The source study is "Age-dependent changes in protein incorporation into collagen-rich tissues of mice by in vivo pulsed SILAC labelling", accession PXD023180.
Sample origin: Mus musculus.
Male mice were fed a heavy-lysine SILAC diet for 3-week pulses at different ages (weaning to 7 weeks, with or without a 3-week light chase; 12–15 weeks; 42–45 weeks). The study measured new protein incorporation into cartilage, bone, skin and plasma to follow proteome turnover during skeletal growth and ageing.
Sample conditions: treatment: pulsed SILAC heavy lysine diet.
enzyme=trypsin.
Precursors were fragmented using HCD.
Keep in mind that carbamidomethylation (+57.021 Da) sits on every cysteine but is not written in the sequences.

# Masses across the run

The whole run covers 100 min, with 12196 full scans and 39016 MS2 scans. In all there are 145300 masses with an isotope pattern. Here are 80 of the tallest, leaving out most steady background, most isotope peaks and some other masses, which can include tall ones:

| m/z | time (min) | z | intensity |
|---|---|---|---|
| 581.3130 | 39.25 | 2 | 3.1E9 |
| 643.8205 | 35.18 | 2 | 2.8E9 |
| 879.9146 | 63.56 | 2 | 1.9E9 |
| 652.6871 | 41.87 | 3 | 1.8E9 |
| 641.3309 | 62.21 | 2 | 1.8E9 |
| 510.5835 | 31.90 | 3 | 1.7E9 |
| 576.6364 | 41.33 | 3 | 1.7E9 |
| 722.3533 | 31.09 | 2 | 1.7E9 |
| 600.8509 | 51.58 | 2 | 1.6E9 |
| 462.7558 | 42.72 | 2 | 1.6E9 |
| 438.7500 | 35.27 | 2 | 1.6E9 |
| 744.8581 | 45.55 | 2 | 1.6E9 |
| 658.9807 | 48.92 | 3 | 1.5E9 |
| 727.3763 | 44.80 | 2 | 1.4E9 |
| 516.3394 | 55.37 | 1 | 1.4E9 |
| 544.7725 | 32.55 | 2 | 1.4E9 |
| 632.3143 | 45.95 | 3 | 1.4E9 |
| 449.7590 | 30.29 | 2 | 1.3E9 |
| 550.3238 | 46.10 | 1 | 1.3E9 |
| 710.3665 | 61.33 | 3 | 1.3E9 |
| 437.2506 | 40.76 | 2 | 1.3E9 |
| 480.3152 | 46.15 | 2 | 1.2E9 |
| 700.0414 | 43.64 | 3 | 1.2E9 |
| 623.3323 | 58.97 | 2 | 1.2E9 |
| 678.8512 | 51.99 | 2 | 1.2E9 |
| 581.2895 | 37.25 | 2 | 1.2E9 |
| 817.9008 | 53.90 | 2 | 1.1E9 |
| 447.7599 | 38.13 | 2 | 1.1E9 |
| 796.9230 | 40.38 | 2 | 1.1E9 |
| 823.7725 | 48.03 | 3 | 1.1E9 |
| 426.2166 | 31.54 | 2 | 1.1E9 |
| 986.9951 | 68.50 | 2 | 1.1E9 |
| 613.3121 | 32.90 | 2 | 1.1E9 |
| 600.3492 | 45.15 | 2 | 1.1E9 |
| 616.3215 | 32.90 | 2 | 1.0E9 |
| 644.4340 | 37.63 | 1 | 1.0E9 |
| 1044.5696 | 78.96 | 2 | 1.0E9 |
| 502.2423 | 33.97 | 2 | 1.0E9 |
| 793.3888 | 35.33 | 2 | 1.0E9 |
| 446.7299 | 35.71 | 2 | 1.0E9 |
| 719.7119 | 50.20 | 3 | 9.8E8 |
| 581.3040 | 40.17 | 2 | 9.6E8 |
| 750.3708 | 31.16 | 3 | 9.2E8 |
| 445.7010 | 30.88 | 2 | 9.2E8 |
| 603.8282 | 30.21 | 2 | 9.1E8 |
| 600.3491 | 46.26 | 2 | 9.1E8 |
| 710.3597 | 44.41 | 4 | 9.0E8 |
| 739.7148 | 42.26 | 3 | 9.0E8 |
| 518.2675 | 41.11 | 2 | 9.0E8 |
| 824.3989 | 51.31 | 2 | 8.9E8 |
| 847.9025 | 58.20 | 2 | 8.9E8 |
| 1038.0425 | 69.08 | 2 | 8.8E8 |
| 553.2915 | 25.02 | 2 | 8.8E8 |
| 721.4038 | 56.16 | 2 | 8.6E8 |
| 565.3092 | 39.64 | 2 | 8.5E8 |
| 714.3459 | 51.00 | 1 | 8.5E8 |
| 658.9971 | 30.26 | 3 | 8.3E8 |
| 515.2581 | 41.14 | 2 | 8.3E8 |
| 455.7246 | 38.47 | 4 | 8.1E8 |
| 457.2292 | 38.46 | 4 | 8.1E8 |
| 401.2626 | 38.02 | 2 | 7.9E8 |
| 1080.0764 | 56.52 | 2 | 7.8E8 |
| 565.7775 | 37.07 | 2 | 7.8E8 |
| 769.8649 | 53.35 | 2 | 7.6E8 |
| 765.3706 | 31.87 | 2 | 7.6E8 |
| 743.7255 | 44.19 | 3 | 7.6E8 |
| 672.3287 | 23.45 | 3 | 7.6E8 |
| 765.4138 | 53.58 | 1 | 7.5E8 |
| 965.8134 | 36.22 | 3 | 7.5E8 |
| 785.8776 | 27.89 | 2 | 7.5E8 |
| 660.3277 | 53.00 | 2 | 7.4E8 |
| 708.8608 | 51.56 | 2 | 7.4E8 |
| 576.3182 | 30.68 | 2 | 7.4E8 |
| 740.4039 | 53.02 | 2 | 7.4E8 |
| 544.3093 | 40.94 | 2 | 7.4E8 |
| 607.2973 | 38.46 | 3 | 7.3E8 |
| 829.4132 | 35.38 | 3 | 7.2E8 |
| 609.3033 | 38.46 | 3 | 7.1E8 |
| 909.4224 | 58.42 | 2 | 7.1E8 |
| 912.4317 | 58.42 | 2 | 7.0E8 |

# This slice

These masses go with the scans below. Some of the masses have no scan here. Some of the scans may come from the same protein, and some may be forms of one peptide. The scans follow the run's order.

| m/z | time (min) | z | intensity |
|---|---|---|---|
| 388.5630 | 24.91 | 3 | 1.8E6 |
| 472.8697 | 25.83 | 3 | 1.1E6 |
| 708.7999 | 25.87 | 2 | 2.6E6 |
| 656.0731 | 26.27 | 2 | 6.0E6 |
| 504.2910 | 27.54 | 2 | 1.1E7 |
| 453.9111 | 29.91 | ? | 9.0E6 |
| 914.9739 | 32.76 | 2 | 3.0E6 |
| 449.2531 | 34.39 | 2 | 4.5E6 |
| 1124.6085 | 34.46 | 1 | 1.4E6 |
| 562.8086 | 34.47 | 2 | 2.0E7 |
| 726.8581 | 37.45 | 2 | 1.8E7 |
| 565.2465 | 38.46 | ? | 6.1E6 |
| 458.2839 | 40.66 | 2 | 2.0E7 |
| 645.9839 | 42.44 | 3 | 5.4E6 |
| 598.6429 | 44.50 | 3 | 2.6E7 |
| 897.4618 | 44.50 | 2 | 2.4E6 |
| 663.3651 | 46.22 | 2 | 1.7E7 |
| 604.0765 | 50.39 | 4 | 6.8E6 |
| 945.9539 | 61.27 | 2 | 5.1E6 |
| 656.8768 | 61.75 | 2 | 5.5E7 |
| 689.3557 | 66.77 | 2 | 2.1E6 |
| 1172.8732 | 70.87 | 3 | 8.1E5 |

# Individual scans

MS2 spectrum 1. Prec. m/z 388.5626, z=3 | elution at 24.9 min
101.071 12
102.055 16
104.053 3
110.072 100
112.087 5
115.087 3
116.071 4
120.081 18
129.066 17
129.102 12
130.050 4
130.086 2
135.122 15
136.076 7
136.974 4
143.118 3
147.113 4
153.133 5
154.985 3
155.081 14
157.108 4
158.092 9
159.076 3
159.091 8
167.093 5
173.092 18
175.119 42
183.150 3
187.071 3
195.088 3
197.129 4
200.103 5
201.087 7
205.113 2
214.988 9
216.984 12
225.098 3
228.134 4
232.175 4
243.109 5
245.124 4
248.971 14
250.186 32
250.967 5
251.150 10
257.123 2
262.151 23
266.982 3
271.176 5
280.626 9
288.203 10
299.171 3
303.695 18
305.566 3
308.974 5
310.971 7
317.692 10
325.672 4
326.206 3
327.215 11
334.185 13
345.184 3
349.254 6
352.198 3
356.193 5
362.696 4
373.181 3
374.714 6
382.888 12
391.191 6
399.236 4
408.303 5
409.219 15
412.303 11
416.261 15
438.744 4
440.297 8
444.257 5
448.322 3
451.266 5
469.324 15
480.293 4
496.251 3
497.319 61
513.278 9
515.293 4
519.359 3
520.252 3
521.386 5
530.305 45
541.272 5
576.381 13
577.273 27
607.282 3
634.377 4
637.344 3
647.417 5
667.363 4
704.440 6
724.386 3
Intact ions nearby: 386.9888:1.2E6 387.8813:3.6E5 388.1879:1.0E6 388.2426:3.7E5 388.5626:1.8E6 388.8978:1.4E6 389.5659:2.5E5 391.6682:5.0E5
Possible identities:
  RLGLGHNQIR (confidence 0.99)
Source protein: Biglycan (Bgn, P28653)
Ion assignments:
mz,ion
101.071,Q immonium
110.072,H immonium
112.087,R-17 immonium
157.108,y1-18
158.092,y1-17
167.093,int(GH-28)
175.119,y1
195.088,int(GH)
228.134,int(GLG)
243.109,int(NQ)
271.176,y2-17
288.203,y2
317.692,b6(2+)
325.672,y5-17(2+)
327.215,b3
334.185,y5(2+)
356.193,int(NQI)
362.696,y6(2+)
374.714,b7(2+)
382.888,precursor-17(3+)
399.236,y3-17
412.303,a4
416.261,y3
438.744,b8(2+)
440.297,b4
469.324,a5
480.293,b5-17
497.319,b5
513.278,y4-17
530.305,y4
634.377,b6
667.363,y5
724.386,y6

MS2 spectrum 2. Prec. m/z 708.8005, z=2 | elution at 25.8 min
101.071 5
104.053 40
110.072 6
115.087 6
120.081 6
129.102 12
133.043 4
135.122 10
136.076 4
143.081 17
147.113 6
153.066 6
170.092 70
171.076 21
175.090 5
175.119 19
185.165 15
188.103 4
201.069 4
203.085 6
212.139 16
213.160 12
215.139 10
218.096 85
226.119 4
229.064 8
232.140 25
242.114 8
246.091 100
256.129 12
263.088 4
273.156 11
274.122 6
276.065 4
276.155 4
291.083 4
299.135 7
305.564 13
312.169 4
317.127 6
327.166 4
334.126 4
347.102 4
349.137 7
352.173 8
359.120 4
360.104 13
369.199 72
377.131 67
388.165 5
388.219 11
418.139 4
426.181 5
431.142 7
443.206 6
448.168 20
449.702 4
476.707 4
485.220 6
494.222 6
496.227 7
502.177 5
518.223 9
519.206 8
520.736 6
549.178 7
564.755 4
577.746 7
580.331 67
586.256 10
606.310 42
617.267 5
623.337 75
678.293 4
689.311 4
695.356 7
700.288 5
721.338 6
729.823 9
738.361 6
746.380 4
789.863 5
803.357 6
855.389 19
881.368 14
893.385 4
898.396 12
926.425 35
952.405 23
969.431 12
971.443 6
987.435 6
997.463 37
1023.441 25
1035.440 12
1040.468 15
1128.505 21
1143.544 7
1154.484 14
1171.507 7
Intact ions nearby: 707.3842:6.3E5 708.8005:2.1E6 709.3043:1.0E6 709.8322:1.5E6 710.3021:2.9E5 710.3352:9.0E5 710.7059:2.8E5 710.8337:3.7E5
Possible identities:
  NMMAACDPR[Deamidated]HGR (confidence 0.90)
Source protein: Tubulin beta-4B chain (Tubb4b, P68372) (or a close relative)
Ion assignments:
mz,ion
104.053,M immonium
110.072,H immonium
115.087,int(AA-28)
133.043,C(cam) immonium
143.081,int(AA)
175.090,int(MA-28)
175.119,y1
203.085,int(MA)
218.096,a2
229.064,b2-17
232.140,y2
246.091,b2
263.088,int(MM)
274.122,int(MAA)
276.065,int(CD)
334.126,int(MMA)
347.102,int(ACD)
349.137,a3
352.173,y3-17
359.120,b3-18
360.104,b3-17
369.199,y3
377.131,b3
418.139,int(AACD)
431.142,b4-17
448.168,b4
449.702,y7(2+)
476.707,y8-17(2+)
485.220,y8(2+)
502.177,b5-17
519.206,b5
520.736,y9(2+)
577.746,y10-17(2+)
586.256,y10(2+)
606.310,y5-17
623.337,y5
700.288,precursor-17(2+)
721.338,y6-17
738.361,y6
881.368,y7-17
898.396,y7
952.405,y8-17
969.431,y8
1023.441,y9-17
1040.468,y9
1154.484,y10-17
1171.507,y10

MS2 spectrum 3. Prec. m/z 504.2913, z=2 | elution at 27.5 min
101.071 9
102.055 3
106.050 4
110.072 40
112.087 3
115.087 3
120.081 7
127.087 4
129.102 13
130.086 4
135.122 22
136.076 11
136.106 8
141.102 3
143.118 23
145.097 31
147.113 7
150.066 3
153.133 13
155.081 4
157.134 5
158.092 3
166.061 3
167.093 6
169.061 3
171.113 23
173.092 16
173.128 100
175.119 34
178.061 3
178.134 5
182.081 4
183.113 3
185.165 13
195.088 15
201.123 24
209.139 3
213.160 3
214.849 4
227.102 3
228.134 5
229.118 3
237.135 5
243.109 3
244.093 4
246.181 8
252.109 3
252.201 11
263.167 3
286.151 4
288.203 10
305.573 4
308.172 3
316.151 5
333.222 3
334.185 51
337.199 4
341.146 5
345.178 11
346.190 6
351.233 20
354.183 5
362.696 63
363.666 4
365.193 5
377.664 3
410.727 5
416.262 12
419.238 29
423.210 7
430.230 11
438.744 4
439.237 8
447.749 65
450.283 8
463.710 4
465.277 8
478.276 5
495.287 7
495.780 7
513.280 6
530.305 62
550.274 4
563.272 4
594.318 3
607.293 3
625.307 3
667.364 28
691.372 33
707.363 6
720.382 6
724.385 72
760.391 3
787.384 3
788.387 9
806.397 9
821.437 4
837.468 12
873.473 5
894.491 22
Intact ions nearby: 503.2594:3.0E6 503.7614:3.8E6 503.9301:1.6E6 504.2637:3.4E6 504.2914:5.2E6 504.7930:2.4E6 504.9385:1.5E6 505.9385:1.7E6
Against scan 1, the neutral mass is about 156.10 Da lighter. Recurring here: scan 1's y1, y2, y3, y4, y5, y5(2+), y6 and y6(2+). Shifted by that mass: that scan's b3 to 171.113 (b2 here), b6 to 478.276 (b5 here).
Possible identities:
  LGLGHNQIR (confidence 0.99)
Source protein: Biglycan (Bgn, P28653)
Ion assignments:
mz,ion
101.071,Q immonium
110.072,H immonium
112.087,R-17 immonium
143.118,a2
158.092,y1-17
167.093,int(GH-28)
171.113,b2
175.119,y1
195.088,int(GH)
228.134,int(GLG)
243.109,int(NQ)
252.109,int(HN)
288.203,y2
308.172,int(LGH)
334.185,y5(2+)
354.183,y6-17(2+)
362.696,y6(2+)
365.193,int(GLGH)
410.727,y7-17(2+)
416.262,y3
419.238,y7(2+)
439.237,y8-17(2+)
447.749,y8(2+)
450.283,a5
478.276,b5
495.287,precursor-18(2+)
495.780,precursor-17(2+)
513.280,y4-17
530.305,y4
667.364,y5
707.363,y6-17
720.382,b7
724.385,y6
837.468,y7
894.491,y8

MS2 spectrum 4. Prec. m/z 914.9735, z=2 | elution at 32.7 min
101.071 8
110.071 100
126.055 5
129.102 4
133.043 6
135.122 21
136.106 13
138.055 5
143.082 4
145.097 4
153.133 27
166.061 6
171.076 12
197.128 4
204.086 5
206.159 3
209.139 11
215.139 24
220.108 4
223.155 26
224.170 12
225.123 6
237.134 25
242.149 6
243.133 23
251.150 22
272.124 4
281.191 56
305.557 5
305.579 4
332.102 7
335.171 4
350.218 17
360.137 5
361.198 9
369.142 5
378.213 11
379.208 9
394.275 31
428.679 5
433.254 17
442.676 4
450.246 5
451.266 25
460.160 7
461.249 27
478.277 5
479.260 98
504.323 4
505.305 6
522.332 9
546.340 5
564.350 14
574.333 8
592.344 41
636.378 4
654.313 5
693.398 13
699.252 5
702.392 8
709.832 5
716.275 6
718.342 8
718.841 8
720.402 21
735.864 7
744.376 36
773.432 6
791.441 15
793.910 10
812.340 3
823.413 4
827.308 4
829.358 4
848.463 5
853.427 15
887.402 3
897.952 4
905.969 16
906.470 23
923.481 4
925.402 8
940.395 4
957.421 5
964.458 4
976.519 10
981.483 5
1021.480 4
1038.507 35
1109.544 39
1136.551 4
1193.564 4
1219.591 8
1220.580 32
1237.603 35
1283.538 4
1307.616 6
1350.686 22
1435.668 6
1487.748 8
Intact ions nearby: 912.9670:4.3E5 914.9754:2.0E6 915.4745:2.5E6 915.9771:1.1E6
Possible identities:
  EIVHIQAGQCGNQIGAK[Label:13C(6)] (confidence 0.50)
  EIVHLQAGQCGNQIGAK[Label:13C(6)] (confidence 0.50)
Source protein: Tubulin beta-4B chain (Tubb4b, P68372) (or a close relative)
Ion assignments, assuming the first:
mz,ion
101.071,Q immonium
110.071,H immonium
133.043,C(cam) immonium
135.122,y1-18
136.106,y1-17
153.133,y1
206.159,y2-18
209.139,int(VH-28)
215.139,a2
223.155,int(HI-28)
224.170,y2
225.123,b2-18
237.134,int(VH)
242.149,int(IQ)
243.133,b2
251.150,int(HI)
281.191,y3
332.102,int(CGN)
350.218,int(IVH)
379.208,int(HIQ)
394.275,y4
450.246,int(HIQA)
451.266,a4
460.160,int(QCGN)
461.249,b4-18
478.277,int(VHIQ)
479.260,b4
505.305,y5-17
522.332,y5
564.350,a5
574.333,b5-18
592.344,b5
636.378,y6
654.313,b12(2+)
693.398,y7
702.392,b6-18
709.832,b13-17(2+)
718.342,b13(2+)
718.841,b13(2+) 13C
720.402,b6
735.864,y14-17(2+)
744.376,y14(2+)
773.432,b7-18
791.441,b7
793.910,y15(2+)
848.463,b8
853.427,y8
905.969,precursor-18(2+)
906.470,precursor-18(2+) 13C
964.458,y9-17
976.519,b9
981.483,y9
1021.480,y10-17
1038.507,y10
1109.544,y11
1136.551,b10
1193.564,b11
1220.580,y12-17
1237.603,y12
1307.616,b12
1350.686,y13
1435.668,b13
1487.748,y14

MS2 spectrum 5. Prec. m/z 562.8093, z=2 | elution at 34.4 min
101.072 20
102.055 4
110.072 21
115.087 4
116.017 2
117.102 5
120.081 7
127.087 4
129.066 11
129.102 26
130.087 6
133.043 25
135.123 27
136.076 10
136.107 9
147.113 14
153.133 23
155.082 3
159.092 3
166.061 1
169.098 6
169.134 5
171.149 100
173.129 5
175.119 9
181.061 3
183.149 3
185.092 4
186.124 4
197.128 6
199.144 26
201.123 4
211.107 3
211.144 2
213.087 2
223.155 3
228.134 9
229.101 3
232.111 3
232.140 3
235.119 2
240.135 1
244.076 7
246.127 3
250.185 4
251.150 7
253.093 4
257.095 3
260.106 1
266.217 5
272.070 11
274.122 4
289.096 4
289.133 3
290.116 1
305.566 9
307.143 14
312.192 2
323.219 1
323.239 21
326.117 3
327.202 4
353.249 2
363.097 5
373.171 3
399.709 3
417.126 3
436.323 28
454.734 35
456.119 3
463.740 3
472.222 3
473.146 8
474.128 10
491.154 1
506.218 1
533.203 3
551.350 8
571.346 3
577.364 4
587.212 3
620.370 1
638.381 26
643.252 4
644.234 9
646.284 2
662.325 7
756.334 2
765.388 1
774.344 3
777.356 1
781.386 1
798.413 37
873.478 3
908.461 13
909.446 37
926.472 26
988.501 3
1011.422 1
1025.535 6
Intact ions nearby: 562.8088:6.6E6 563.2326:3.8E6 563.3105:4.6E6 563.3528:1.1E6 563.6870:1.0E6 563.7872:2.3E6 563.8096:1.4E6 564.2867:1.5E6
Possible identities:
  VVQCSDLGLK[Label:13C(6)] (confidence 0.99)
Source protein: Biglycan (Bgn, P28653)
Ion assignments:
mz,ion
101.072,Q immonium
133.043,C(cam) immonium
135.123,y1-18
136.107,y1-17
153.133,y1
171.149,a2
199.144,b2
228.134,int(VQ)
266.217,y2
289.096,int(QC)
323.239,y3
327.202,b3
363.097,int(CSD)
373.171,int(SDLG)
399.709,y7(2+)
436.323,y4
454.734,y8-18(2+)
463.740,y8(2+)
491.154,int(QCSD)
551.350,y5
620.370,y6-18
638.381,y6
781.386,y7-17
798.413,y7
908.461,y8-18
909.446,y8-17
926.472,y8
1025.535,y9

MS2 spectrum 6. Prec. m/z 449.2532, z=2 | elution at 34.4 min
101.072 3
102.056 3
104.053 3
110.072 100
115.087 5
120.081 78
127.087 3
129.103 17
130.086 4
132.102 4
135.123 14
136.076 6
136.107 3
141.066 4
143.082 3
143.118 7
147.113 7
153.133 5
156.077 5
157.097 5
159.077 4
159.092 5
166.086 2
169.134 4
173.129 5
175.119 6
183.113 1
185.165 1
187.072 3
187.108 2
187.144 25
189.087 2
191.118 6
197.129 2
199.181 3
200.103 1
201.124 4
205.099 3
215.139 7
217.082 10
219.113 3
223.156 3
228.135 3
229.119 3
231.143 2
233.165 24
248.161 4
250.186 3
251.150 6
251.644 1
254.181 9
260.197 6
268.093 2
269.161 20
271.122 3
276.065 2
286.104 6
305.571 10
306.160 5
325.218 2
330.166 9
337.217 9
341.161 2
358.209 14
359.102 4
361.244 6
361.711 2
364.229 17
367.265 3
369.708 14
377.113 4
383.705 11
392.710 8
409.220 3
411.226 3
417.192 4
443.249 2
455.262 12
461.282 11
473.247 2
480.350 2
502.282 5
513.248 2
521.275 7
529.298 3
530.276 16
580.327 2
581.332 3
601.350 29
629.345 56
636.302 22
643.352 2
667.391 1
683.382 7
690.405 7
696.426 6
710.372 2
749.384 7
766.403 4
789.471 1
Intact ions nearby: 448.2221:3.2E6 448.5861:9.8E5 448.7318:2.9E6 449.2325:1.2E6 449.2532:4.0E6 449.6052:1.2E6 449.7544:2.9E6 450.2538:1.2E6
Possible identities:
  MREIVHI (confidence 0.40)
  MREIVHL (confidence 0.40)
Source protein: Tubulin beta-4B chain (Tubb4b, P68372) (or a close relative)
Ion assignments, assuming the first:
mz,ion
102.056,E immonium
104.053,M immonium
110.072,H immonium
132.102,y1
251.150,y2-18
269.161,y2
271.122,b2-17
383.705,b6(2+)
417.192,b3
502.282,a4
513.248,b4-17
530.276,b4
601.350,a5
629.345,b5
749.384,b6-17
766.403,b6

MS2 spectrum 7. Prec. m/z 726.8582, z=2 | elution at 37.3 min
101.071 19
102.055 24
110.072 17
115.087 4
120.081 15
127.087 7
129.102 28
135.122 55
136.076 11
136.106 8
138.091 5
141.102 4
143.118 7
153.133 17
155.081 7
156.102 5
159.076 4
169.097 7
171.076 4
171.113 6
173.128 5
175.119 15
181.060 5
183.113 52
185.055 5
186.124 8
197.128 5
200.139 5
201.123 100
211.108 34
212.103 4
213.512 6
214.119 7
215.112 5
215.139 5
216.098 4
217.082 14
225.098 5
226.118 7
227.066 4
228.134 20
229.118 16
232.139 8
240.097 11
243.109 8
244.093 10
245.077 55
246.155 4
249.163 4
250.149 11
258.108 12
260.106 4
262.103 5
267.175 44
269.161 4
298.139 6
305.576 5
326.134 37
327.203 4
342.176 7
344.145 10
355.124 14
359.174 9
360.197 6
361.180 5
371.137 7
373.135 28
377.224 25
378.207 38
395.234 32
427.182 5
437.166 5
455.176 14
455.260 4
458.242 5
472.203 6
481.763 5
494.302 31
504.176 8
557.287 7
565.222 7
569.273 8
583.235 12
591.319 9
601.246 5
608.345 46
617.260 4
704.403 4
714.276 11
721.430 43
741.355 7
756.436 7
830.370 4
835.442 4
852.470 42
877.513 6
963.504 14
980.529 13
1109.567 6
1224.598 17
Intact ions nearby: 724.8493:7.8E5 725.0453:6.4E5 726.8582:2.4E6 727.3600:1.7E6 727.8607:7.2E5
Possible identities:
  EVDEQMLNVQNK[Label:13C(6)] (confidence 0.99)
Source protein: Tubulin beta-4B chain (Tubb4b, P68372) (or a close relative)
Ion assignments:
mz,ion
101.071,Q immonium
102.055,a1
135.122,y1-18
136.106,y1-17
153.133,y1
186.124,int(NV-28)
200.139,int(LN-28)
201.123,a2
211.108,b2-18
214.119,int(NV)
215.112,int(QN-28)
217.082,int(DE-28)
227.066,int(DE-18)
228.134,int(LN)
229.118,b2
240.097,int(EQ-18)
243.109,int(QN)
245.077,int(DE)
249.163,y2-18
250.149,y2-17
258.108,int(EQ)
260.106,int(QM)
267.175,y2
326.134,b3-18
327.203,int(LNV)
342.176,int(NVQ)
344.145,b3
355.124,int(DEQ-18)
359.174,int(MLN)
373.135,int(DEQ)
377.224,y3-18
378.207,y3-17
395.234,y3
455.176,b4-18
455.260,int(LNVQ)
458.242,int(MLNV)
472.203,int(VDEQ)
494.302,y4
504.176,int(DEQM)
583.235,b5-18
591.319,y5-17
601.246,b5
608.345,y5
704.403,y6-17
714.276,b6-18
721.430,y6
835.442,y7-17
852.470,y7
963.504,y8-17
980.529,y8
1109.567,y9
1224.598,y10

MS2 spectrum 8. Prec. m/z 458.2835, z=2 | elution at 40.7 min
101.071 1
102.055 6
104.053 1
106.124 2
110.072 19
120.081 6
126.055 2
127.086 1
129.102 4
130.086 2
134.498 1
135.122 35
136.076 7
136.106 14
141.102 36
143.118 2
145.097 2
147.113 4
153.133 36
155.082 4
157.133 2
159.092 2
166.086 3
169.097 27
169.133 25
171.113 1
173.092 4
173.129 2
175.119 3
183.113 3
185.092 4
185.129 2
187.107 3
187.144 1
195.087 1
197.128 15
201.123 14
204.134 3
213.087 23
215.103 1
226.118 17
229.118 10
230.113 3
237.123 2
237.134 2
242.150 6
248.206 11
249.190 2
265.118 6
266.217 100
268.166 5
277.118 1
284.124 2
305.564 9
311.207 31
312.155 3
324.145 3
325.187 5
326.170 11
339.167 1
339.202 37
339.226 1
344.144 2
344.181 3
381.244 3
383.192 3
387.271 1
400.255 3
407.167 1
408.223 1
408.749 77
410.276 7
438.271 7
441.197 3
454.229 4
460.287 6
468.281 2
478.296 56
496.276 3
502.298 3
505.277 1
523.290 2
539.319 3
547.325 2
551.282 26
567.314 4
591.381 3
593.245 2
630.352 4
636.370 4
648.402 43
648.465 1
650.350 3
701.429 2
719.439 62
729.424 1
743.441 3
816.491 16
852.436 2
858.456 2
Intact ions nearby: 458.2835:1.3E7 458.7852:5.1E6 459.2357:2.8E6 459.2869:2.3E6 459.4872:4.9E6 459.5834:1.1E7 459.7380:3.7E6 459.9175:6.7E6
Possible identities:
  VPAGLPDLK[Label:13C(6)] (confidence 0.99)
Source protein: Biglycan (Bgn, P28653)
Ion assignments:
mz,ion
135.122,y1-18
136.106,y1-17
141.102,int(PA-28)
143.118,int(GL-28)
153.133,y1
169.097,int(PA)
169.133,a2
171.113,int(GL)
185.092,int(PD-28)
197.128,b2
201.123,int(DL-28)
213.087,int(PD)
226.118,int(PAG)
229.118,int(DL)
242.150,int(AGL)
248.206,y2-18
249.190,y2-17
266.217,y2
268.166,b3
325.187,b4
326.170,int(LPD)
339.202,int(PAGL)
381.244,y3
383.192,int(GLPD)
408.749,y8(2+)
410.276,a5
438.271,b5
460.287,y4-18
478.296,y4
551.282,int(PAGLPD)
591.381,y5
648.402,y6
650.350,b7
701.429,y7-18
719.439,y7
816.491,y8

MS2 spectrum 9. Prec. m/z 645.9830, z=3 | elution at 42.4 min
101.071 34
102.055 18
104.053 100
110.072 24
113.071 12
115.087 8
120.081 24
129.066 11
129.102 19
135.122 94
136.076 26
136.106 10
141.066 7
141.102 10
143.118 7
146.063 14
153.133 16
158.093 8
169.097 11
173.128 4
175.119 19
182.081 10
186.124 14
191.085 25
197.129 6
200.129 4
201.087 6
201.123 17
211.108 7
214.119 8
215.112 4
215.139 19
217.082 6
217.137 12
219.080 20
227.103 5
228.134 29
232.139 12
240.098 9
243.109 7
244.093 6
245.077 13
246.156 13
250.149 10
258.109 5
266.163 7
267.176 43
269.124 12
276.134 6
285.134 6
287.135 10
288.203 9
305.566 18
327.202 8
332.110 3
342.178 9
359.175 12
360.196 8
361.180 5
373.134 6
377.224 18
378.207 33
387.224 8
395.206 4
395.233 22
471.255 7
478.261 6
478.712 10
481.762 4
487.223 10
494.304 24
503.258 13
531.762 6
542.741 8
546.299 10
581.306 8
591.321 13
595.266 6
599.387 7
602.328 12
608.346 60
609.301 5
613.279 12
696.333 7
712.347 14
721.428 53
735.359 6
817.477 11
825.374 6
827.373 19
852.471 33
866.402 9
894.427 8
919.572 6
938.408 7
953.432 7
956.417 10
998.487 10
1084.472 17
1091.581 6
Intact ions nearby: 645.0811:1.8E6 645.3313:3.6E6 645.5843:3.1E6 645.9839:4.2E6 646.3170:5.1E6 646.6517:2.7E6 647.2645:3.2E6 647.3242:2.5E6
Against scan 7, the neutral mass is about 483.23 Da heavier. Shared peaks include scan 7's y1, y2, y3, y4, y5, y6 and y7. Moved by the same mass: that scan's b2 to 712.347 (b6 here), b3 to 827.373 (b7 here), b5 to 1084.472 (b9 here).
Possible identities:
  MSMK[Label:13C(6)]EVDEQMLNVQNK[Label:13C(6)] (confidence 0.99)
Source protein: Tubulin beta-4B chain (Tubb4b, P68372) (or a close relative)
Ion assignments:
mz,ion
101.071,Q immonium
102.055,E immonium
104.053,M immonium
135.122,y1-18
136.106,y1-17
153.133,y1
186.124,int(NV-28)
191.085,a2
214.119,int(NV)
215.112,int(QN-28)
217.082,int(DE-28)
219.080,b2
228.134,int(LN)
240.098,int(EQ-18)
243.109,int(QN)
245.077,int(DE)
250.149,y2-17
258.109,int(EQ)
266.163,int(MK[Label:13C(6)])
267.176,y2
327.202,int(LNV)
332.110,b3-18
342.178,int(NVQ)
359.175,int(MLN)
373.134,int(DEQ)
377.224,y3-18
378.207,y3-17
395.206,int(MK[Label:13C(6)]E)
395.233,y3
478.261,int(K[Label:13C(6)]EVD)
478.712,b8(2+)
494.304,y4
542.741,b9(2+)
591.321,y5-17
595.266,b5-18
608.346,y5
613.279,b5
712.347,b6
721.428,y6
827.373,b7
852.471,y7
938.408,b8-18
956.417,b8
1084.472,b9

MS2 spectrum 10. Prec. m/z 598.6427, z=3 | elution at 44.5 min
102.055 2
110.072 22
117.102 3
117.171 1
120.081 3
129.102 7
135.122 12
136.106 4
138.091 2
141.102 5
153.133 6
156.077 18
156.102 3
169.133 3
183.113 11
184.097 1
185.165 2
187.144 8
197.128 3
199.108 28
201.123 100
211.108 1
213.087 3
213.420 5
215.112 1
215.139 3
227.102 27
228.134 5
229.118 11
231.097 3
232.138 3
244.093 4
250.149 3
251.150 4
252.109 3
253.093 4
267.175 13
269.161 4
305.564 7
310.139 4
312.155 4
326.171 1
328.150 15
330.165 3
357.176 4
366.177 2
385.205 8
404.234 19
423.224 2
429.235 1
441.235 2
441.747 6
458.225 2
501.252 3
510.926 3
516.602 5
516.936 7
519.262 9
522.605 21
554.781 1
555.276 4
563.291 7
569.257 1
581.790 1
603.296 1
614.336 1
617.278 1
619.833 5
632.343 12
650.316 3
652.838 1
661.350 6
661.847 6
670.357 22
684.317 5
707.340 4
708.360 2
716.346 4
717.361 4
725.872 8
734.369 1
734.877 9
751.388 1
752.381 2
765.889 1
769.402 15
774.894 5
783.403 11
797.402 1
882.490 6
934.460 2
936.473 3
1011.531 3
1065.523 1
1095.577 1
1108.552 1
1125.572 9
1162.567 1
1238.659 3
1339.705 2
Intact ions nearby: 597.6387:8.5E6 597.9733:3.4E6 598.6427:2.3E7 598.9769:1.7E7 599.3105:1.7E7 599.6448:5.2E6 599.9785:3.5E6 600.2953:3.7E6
Possible identities:
  DLPETLNELHLDHNK[Label:13C(6)] (confidence 0.99)
Source protein: Biglycan (Bgn, P28653)
Ion assignments:
mz,ion
102.055,E immonium
110.072,H immonium
135.122,y1-18
136.106,y1-17
153.133,y1
187.144,int(TL-28)
197.128,int(TL-18)
199.108,int(PE-28)
201.123,a2
211.108,b2-18
213.087,int(ET-18)
215.139,int(TL)
227.102,int(PE)
228.134,int(LN)
229.118,b2
231.097,int(ET)
244.093,int(NE)
250.149,y2-17
251.150,int(LH)
252.109,int(HN)
253.093,int(DH)
267.175,y2
310.139,int(PET-18)
326.171,b3
328.150,int(PET)
357.176,int(LNE)
366.177,int(HLD)
385.205,y6(2+)
404.234,y3
441.235,int(LPET)
441.747,y7(2+)
458.225,int(ETLN)
501.252,y4-18
519.262,y4
522.605,y13(3+)
554.781,y9-17(2+)
555.276,int(PETLN)
563.291,y9(2+)
581.790,b10(2+)
614.336,y5-18
619.833,y10(2+)
632.343,y5
661.350,y11-18(2+)
661.847,y11-17(2+)
670.357,y11(2+)
684.317,int(PETLNE)
725.872,y12-18(2+)
734.877,y12(2+)
751.388,y6-18
752.381,y6-17
769.402,y6
774.894,y13-17(2+)
882.490,y7
1011.531,y8
1108.552,y9-17
1125.572,y9
1162.567,b10
1238.659,y10
1339.705,y11

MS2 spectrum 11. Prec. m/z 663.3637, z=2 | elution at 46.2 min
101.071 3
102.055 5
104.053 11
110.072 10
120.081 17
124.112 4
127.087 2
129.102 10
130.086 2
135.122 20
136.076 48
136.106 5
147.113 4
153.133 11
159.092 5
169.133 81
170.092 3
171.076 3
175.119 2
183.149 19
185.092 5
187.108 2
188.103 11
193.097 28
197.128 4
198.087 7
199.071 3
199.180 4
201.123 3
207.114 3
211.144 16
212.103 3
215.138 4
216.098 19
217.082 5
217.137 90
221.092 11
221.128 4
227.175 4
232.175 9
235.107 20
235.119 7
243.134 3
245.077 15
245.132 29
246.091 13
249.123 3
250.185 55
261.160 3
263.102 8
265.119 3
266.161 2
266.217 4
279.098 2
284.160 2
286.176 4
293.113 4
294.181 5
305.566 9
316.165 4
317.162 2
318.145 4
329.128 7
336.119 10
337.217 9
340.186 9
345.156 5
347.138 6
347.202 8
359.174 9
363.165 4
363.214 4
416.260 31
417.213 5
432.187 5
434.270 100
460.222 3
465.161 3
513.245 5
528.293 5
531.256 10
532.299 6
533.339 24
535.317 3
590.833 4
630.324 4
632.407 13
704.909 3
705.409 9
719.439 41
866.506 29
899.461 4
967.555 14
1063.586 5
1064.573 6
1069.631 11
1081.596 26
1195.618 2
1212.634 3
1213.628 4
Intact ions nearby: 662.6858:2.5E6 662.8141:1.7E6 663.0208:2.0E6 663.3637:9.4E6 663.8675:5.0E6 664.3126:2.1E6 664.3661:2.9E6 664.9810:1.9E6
Possible identities:
  IMNTFSVVPSPK[Label:13C(6)] (confidence 0.99)
Source protein: Tubulin beta-4B chain (Tubb4b, P68372) (or a close relative)
Ion assignments:
mz,ion
104.053,M immonium
120.081,F immonium
135.122,y1-18
136.106,y1-17
153.133,y1
169.133,int(VP-28)
185.092,int(PS)
187.108,int(SV)
188.103,int(NT-28)
197.128,int(VP)
198.087,int(NT-18)
207.114,int(FS-28)
216.098,int(NT)
217.137,a2
221.128,int(TF-28)
232.175,y2-18
235.107,int(FS)
245.132,b2
246.091,int(MN)
249.123,int(TF)
250.185,y2
284.160,int(VPS)
286.176,int(SVV)
329.128,int(MNT-18)
337.217,y3
345.156,int(NTF-18)
347.138,int(MNT)
359.174,b3
363.165,int(NTF)
416.260,y4-18
434.270,y4
460.222,b4
532.299,y10-18(2+)
533.339,y5
632.407,y6
719.439,y7
866.506,y8
967.555,y9
1063.586,y10-18
1064.573,y10-17
1081.596,y10
1195.618,y11-17
1212.634,y11
1213.628,y11 13C

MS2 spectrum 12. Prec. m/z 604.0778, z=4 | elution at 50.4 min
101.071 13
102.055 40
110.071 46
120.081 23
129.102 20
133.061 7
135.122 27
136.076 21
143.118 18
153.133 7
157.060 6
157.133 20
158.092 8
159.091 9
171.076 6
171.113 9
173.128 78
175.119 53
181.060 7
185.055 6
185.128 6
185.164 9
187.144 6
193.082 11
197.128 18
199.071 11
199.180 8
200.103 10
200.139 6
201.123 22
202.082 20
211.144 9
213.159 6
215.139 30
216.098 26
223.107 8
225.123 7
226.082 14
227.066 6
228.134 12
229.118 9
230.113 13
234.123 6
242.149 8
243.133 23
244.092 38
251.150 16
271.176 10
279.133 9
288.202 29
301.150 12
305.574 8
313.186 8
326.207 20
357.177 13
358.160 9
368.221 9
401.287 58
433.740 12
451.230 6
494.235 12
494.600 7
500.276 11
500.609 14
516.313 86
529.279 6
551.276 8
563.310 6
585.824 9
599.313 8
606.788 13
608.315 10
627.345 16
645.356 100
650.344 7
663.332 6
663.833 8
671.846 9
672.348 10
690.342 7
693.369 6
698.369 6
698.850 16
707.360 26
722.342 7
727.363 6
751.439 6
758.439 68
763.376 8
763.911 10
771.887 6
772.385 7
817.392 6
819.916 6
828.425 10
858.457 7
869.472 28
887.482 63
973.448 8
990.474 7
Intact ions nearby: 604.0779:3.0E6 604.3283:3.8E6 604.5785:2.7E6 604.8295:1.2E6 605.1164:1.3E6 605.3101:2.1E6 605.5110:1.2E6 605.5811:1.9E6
Possible identities:
  NELHLDHNKIQAIELEDLLR (confidence 0.99)
Source protein: Biglycan (Bgn, P28653)
Ion assignments:
mz,ion
101.071,Q immonium
102.055,E immonium
110.071,H immonium
157.133,int(AI-28)
158.092,y1-17
175.119,y1
185.128,int(AI)
200.103,int(QA)
201.123,int(LD-28)
215.139,int(EL-28)
216.098,a2
225.123,int(EL-18)
226.082,b2-18
227.066,b2-17
229.118,int(LD)
242.149,int(IQ)
243.133,int(EL)
244.092,b2
251.150,int(LH)
271.176,y2-17
288.202,y2
313.186,int(IQA)
357.177,b3
358.160,int(LED)
401.287,y3
494.235,b4
516.313,y4
551.276,b9(2+)
627.345,y5-18
645.356,y5
663.332,b11-17(2+)
663.833,b11-17(2+) 13C
671.846,b11(2+)
672.348,b11(2+) 13C
698.850,b12-17(2+)
707.360,b12(2+)
722.342,b6
758.439,y6
763.911,b13(2+)
819.916,b14-17(2+)
828.425,b14(2+)
869.472,y7-18
887.482,y7
973.448,b8

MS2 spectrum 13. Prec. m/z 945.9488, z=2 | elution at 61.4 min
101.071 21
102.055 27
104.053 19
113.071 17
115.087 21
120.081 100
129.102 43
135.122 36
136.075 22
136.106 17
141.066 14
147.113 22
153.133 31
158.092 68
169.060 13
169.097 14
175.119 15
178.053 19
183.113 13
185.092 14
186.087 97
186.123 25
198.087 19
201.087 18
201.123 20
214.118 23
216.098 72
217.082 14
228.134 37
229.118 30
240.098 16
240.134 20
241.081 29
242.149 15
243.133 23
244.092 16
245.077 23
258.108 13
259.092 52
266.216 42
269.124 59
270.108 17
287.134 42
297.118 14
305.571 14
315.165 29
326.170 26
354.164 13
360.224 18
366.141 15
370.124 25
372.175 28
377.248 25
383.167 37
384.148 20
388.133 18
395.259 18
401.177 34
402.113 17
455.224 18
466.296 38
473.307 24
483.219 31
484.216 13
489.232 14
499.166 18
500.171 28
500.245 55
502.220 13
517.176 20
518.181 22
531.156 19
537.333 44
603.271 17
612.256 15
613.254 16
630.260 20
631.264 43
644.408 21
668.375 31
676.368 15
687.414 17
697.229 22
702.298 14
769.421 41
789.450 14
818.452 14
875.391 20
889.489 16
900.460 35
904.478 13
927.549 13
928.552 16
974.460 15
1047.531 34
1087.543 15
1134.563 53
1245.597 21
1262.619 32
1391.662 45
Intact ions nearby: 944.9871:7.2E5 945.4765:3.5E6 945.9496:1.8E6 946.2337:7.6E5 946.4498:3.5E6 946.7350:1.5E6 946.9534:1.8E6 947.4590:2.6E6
Possible identities:
  NATNVEQSFMTMAAEIK[Label:13C(6)] (confidence 0.90)
Source protein: Ras-related protein Rab-1A (Rab1a, P62821)
Ion assignments:
mz,ion
101.071,Q immonium
102.055,E immonium
104.053,M immonium
120.081,F immonium
135.122,y1-18
136.106,y1-17
153.133,y1
158.092,a2
169.060,b2-17
186.087,b2
186.123,int(NV-28)
198.087,int(TN-18)
201.087,int(AE)
201.123,int(VE-28)
214.118,int(NV)
216.098,int(TN)
229.118,int(VE)
240.098,int(EQ-18)
243.133,int(EI)
258.108,int(EQ)
266.216,y2
269.124,b3-18
270.108,b3-17
287.134,b3
315.165,int(TNV)
377.248,y3-18
383.167,b4-18
384.148,b4-17
395.259,y3
401.177,b4
466.296,y4
483.219,b5-17
500.245,b5
537.333,y5
612.256,b6-17
668.375,y6
769.421,y7
900.460,y8
1047.531,y9
1134.563,y10
1245.597,y11-17
1262.619,y11
1391.662,y12

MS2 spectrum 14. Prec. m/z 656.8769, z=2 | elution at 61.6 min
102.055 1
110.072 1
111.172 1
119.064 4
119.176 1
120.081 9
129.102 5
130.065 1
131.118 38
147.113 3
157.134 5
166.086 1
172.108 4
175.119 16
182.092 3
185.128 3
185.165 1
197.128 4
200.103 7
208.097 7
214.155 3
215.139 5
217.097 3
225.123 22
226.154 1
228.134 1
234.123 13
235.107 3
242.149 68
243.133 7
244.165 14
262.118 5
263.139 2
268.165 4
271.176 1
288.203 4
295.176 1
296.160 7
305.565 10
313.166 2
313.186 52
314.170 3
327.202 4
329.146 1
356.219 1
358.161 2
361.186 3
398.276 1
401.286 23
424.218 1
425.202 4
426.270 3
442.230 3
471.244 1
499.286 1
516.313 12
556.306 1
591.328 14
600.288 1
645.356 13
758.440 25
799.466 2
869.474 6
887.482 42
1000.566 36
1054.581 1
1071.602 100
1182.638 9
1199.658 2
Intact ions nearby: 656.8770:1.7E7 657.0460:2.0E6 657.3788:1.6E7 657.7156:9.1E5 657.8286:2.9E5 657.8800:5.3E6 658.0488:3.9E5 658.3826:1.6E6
Against scan 12, the neutral mass is about 1100.54 Da lighter. Shared peaks include that scan's y1, y2, y3, y4, y5, y6 and y7.
Possible identities:
  IQAIELEDLLR (confidence 0.99)
Source protein: Biglycan (Bgn, P28653)
Ion assignments:
mz,ion
102.055,E immonium
157.134,int(AI-28)
172.108,int(QA-28)
175.119,y1
185.128,int(AI)
200.103,int(QA)
214.155,a2
215.139,int(IE-28)
225.123,b2-17
242.149,b2
243.133,int(IE)
271.176,y2-17
288.203,y2
295.176,b3-18
296.160,b3-17
313.186,b3
314.170,int(AIE)
356.219,int(IEL)
358.161,int(LED)
398.276,a4
401.286,y3
426.270,b4
442.230,int(QAIE)
471.244,int(LEDL)
499.286,y4-17
516.313,y4
591.328,y10-18(2+)
645.356,y5
758.440,y6
869.474,y7-18
887.482,y7
1000.566,y8
1054.581,y9-17
1071.602,y9
1182.638,y10-17
1199.658,y10

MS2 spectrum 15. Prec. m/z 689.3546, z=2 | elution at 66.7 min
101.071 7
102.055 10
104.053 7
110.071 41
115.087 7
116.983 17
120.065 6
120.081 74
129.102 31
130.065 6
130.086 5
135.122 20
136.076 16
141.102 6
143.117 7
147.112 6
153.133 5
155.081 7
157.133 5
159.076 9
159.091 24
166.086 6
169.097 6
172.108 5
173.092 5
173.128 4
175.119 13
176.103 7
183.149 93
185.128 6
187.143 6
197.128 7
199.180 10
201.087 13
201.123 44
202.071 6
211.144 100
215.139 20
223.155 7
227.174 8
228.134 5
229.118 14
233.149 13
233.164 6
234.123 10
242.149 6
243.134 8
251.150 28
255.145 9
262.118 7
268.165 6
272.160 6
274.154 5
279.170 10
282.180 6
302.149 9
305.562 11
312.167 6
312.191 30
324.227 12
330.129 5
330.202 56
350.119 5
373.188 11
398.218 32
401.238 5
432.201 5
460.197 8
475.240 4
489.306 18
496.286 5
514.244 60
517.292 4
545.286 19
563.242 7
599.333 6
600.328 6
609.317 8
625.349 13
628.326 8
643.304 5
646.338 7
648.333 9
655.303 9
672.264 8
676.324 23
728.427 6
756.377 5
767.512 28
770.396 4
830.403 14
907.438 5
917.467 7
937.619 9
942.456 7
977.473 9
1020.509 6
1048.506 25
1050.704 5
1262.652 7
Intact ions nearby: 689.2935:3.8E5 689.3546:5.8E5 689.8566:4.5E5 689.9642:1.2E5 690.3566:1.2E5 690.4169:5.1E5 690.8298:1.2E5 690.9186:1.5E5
Possible identities:
  LHFFMPGFAPLT (confidence 0.99)
Source protein: Tubulin beta-4B chain (Tubb4b, P68372) (or a close relative)
Ion assignments:
mz,ion
102.055,y1-18
104.053,M immonium
110.071,H immonium
120.065,y1
120.081,F immonium
215.139,y2-18
223.155,a2
233.149,y2
251.150,b2
282.180,int(APL)
302.149,int(PGF)
312.191,y3-18
330.202,y3
373.188,int(PGFA)
398.218,b3
401.238,y4
432.201,int(HFF)
517.292,a4
545.286,b4
563.242,int(HFFM)
648.333,a5
676.324,b5
830.403,b7
977.473,b8
1020.509,a9
1048.506,b9

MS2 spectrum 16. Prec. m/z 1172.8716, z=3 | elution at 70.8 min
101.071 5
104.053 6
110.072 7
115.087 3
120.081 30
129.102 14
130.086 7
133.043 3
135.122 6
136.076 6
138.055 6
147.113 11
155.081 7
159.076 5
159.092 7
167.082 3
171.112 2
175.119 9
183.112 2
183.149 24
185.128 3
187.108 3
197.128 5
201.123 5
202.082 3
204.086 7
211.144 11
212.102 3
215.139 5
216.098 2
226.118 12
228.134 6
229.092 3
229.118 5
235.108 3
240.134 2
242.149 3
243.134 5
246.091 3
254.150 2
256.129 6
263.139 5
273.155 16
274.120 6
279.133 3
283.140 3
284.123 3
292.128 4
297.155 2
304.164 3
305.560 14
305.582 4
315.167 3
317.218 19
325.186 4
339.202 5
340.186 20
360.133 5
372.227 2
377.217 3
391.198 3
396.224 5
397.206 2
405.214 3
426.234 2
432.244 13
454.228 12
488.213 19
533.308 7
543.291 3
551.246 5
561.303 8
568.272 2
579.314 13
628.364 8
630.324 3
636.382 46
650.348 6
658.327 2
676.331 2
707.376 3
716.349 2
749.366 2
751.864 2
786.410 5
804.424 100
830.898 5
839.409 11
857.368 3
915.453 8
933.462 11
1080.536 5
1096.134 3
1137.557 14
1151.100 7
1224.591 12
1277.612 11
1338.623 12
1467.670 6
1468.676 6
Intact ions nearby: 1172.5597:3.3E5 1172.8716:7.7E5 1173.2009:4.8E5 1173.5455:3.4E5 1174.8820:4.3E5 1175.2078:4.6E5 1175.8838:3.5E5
Possible identities:
  GVFSGLRNMNCIEMGGN[Deamidated]PLENSGFEPGAFDGLK as its M+1 isotope (confidence 0.30)
  GVFSGLRNMN[Deamidated]CIEMGGNPLENSGFEPGAFDGLK as its M+1 isotope (confidence 0.30)
  GVFSGLRN[Deamidated]MNCIEMGGNPLENSGFEPGAFDGLK as its M+1 isotope (confidence 0.30)
Source protein: Biglycan (Bgn, P28653)
Ion assignments, assuming the first:
mz,ion
104.053,M immonium
120.081,F immonium
129.102,a2
130.086,y1-17
133.043,C(cam) immonium
147.113,y1
155.081,int(PG)
171.112,int(GL)
183.149,int(PL-28)
202.082,int(NS)
211.144,int(PL)
215.139,int(IE-28)
226.118,int(PGA)
235.108,int(FS)
243.134,int(IE)
246.091,int(NM)
274.120,int(CI)
284.123,int(EPG)
292.128,int(FSG)
304.164,b3
317.218,y3
340.186,int(PLE)
360.133,int(NMN)
391.198,b4
405.214,int(FSGL)
432.244,y4
454.228,int(PLEN)
488.213,int(PGAFD)
533.308,a6
543.291,b6-18
561.303,b6
579.314,y5
650.348,y6
707.376,y7
786.410,y8-18
804.424,y8
830.898,y16-17(2+)
839.409,y16(2+)
915.453,y9-18
933.462,y9
1080.536,y10
1137.557,y11
1224.591,y12
1338.623,y13
1467.670,y14
1468.676,y14 13C

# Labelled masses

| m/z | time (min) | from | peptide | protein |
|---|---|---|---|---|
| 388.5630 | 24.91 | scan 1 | RLGLGHNQIR | Bgn |
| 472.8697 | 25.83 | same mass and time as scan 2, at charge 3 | NMMAACDPR[Deamidated]HGR | Tubb4b (or a close relative) |
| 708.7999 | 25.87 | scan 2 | NMMAACDPR[Deamidated]HGR | Tubb4b (or a close relative) |
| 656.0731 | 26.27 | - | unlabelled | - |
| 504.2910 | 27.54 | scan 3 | LGLGHNQIR | Bgn |
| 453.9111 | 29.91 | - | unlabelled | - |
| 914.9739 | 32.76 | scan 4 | EIVHIQAGQCGNQIGAK[Label:13C(6)] (I or L uncertain) | Tubb4b (or a close relative) |
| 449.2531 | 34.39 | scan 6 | MREIVHI (I or L uncertain) | Tubb4b (or a close relative) |
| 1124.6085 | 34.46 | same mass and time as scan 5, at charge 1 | VVQCSDLGLK[Label:13C(6)] | Bgn |
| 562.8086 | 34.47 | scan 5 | VVQCSDLGLK[Label:13C(6)] | Bgn |
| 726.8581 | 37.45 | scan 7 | EVDEQMLNVQNK[Label:13C(6)] | Tubb4b (or a close relative) |
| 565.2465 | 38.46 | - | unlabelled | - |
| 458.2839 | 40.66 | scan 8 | VPAGLPDLK[Label:13C(6)] | Bgn |
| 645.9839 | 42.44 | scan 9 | MSMK[Label:13C(6)]EVDEQMLNVQNK[Label:13C(6)] | Tubb4b (or a close relative) |
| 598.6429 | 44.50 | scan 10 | DLPETLNELHLDHNK[Label:13C(6)] | Bgn |
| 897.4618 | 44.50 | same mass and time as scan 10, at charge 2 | DLPETLNELHLDHNK[Label:13C(6)] | Bgn |
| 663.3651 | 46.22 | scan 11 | IMNTFSVVPSPK[Label:13C(6)] | Tubb4b (or a close relative) |
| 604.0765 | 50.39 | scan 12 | NELHLDHNKIQAIELEDLLR | Bgn |
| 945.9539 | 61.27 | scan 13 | NATNVEQSFMTMAAEIK[Label:13C(6)] | Rab1a |
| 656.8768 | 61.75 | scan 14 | IQAIELEDLLR | Bgn |
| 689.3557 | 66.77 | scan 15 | LHFFMPGFAPLT | Tubb4b (or a close relative) |
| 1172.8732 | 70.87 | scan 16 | GVFSGLRNMNCIEMGGN[Deamidated]PLENSGFEPGAFDGLK as its M+1 isotope (uncertain) | Bgn |

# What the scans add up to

- Scans 1, 3, 5, 8, 10, 12, 14 and 16: 8 peptides of Biglycan (Bgn, P28653). These scans cover residues 74-83, 178-210, 227-252, 258-267 and 293-301 of its 369 residues.
- Scans 2, 4, 6, 7, 9, 11 and 15: 7 peptides of Tubulin beta-4B chain (Tubb4b, P68372). These scans cover residues 1-19, 163-174, 263-274, 298-309 and 321-336 of its 445 residues. Each could also come from a close relative.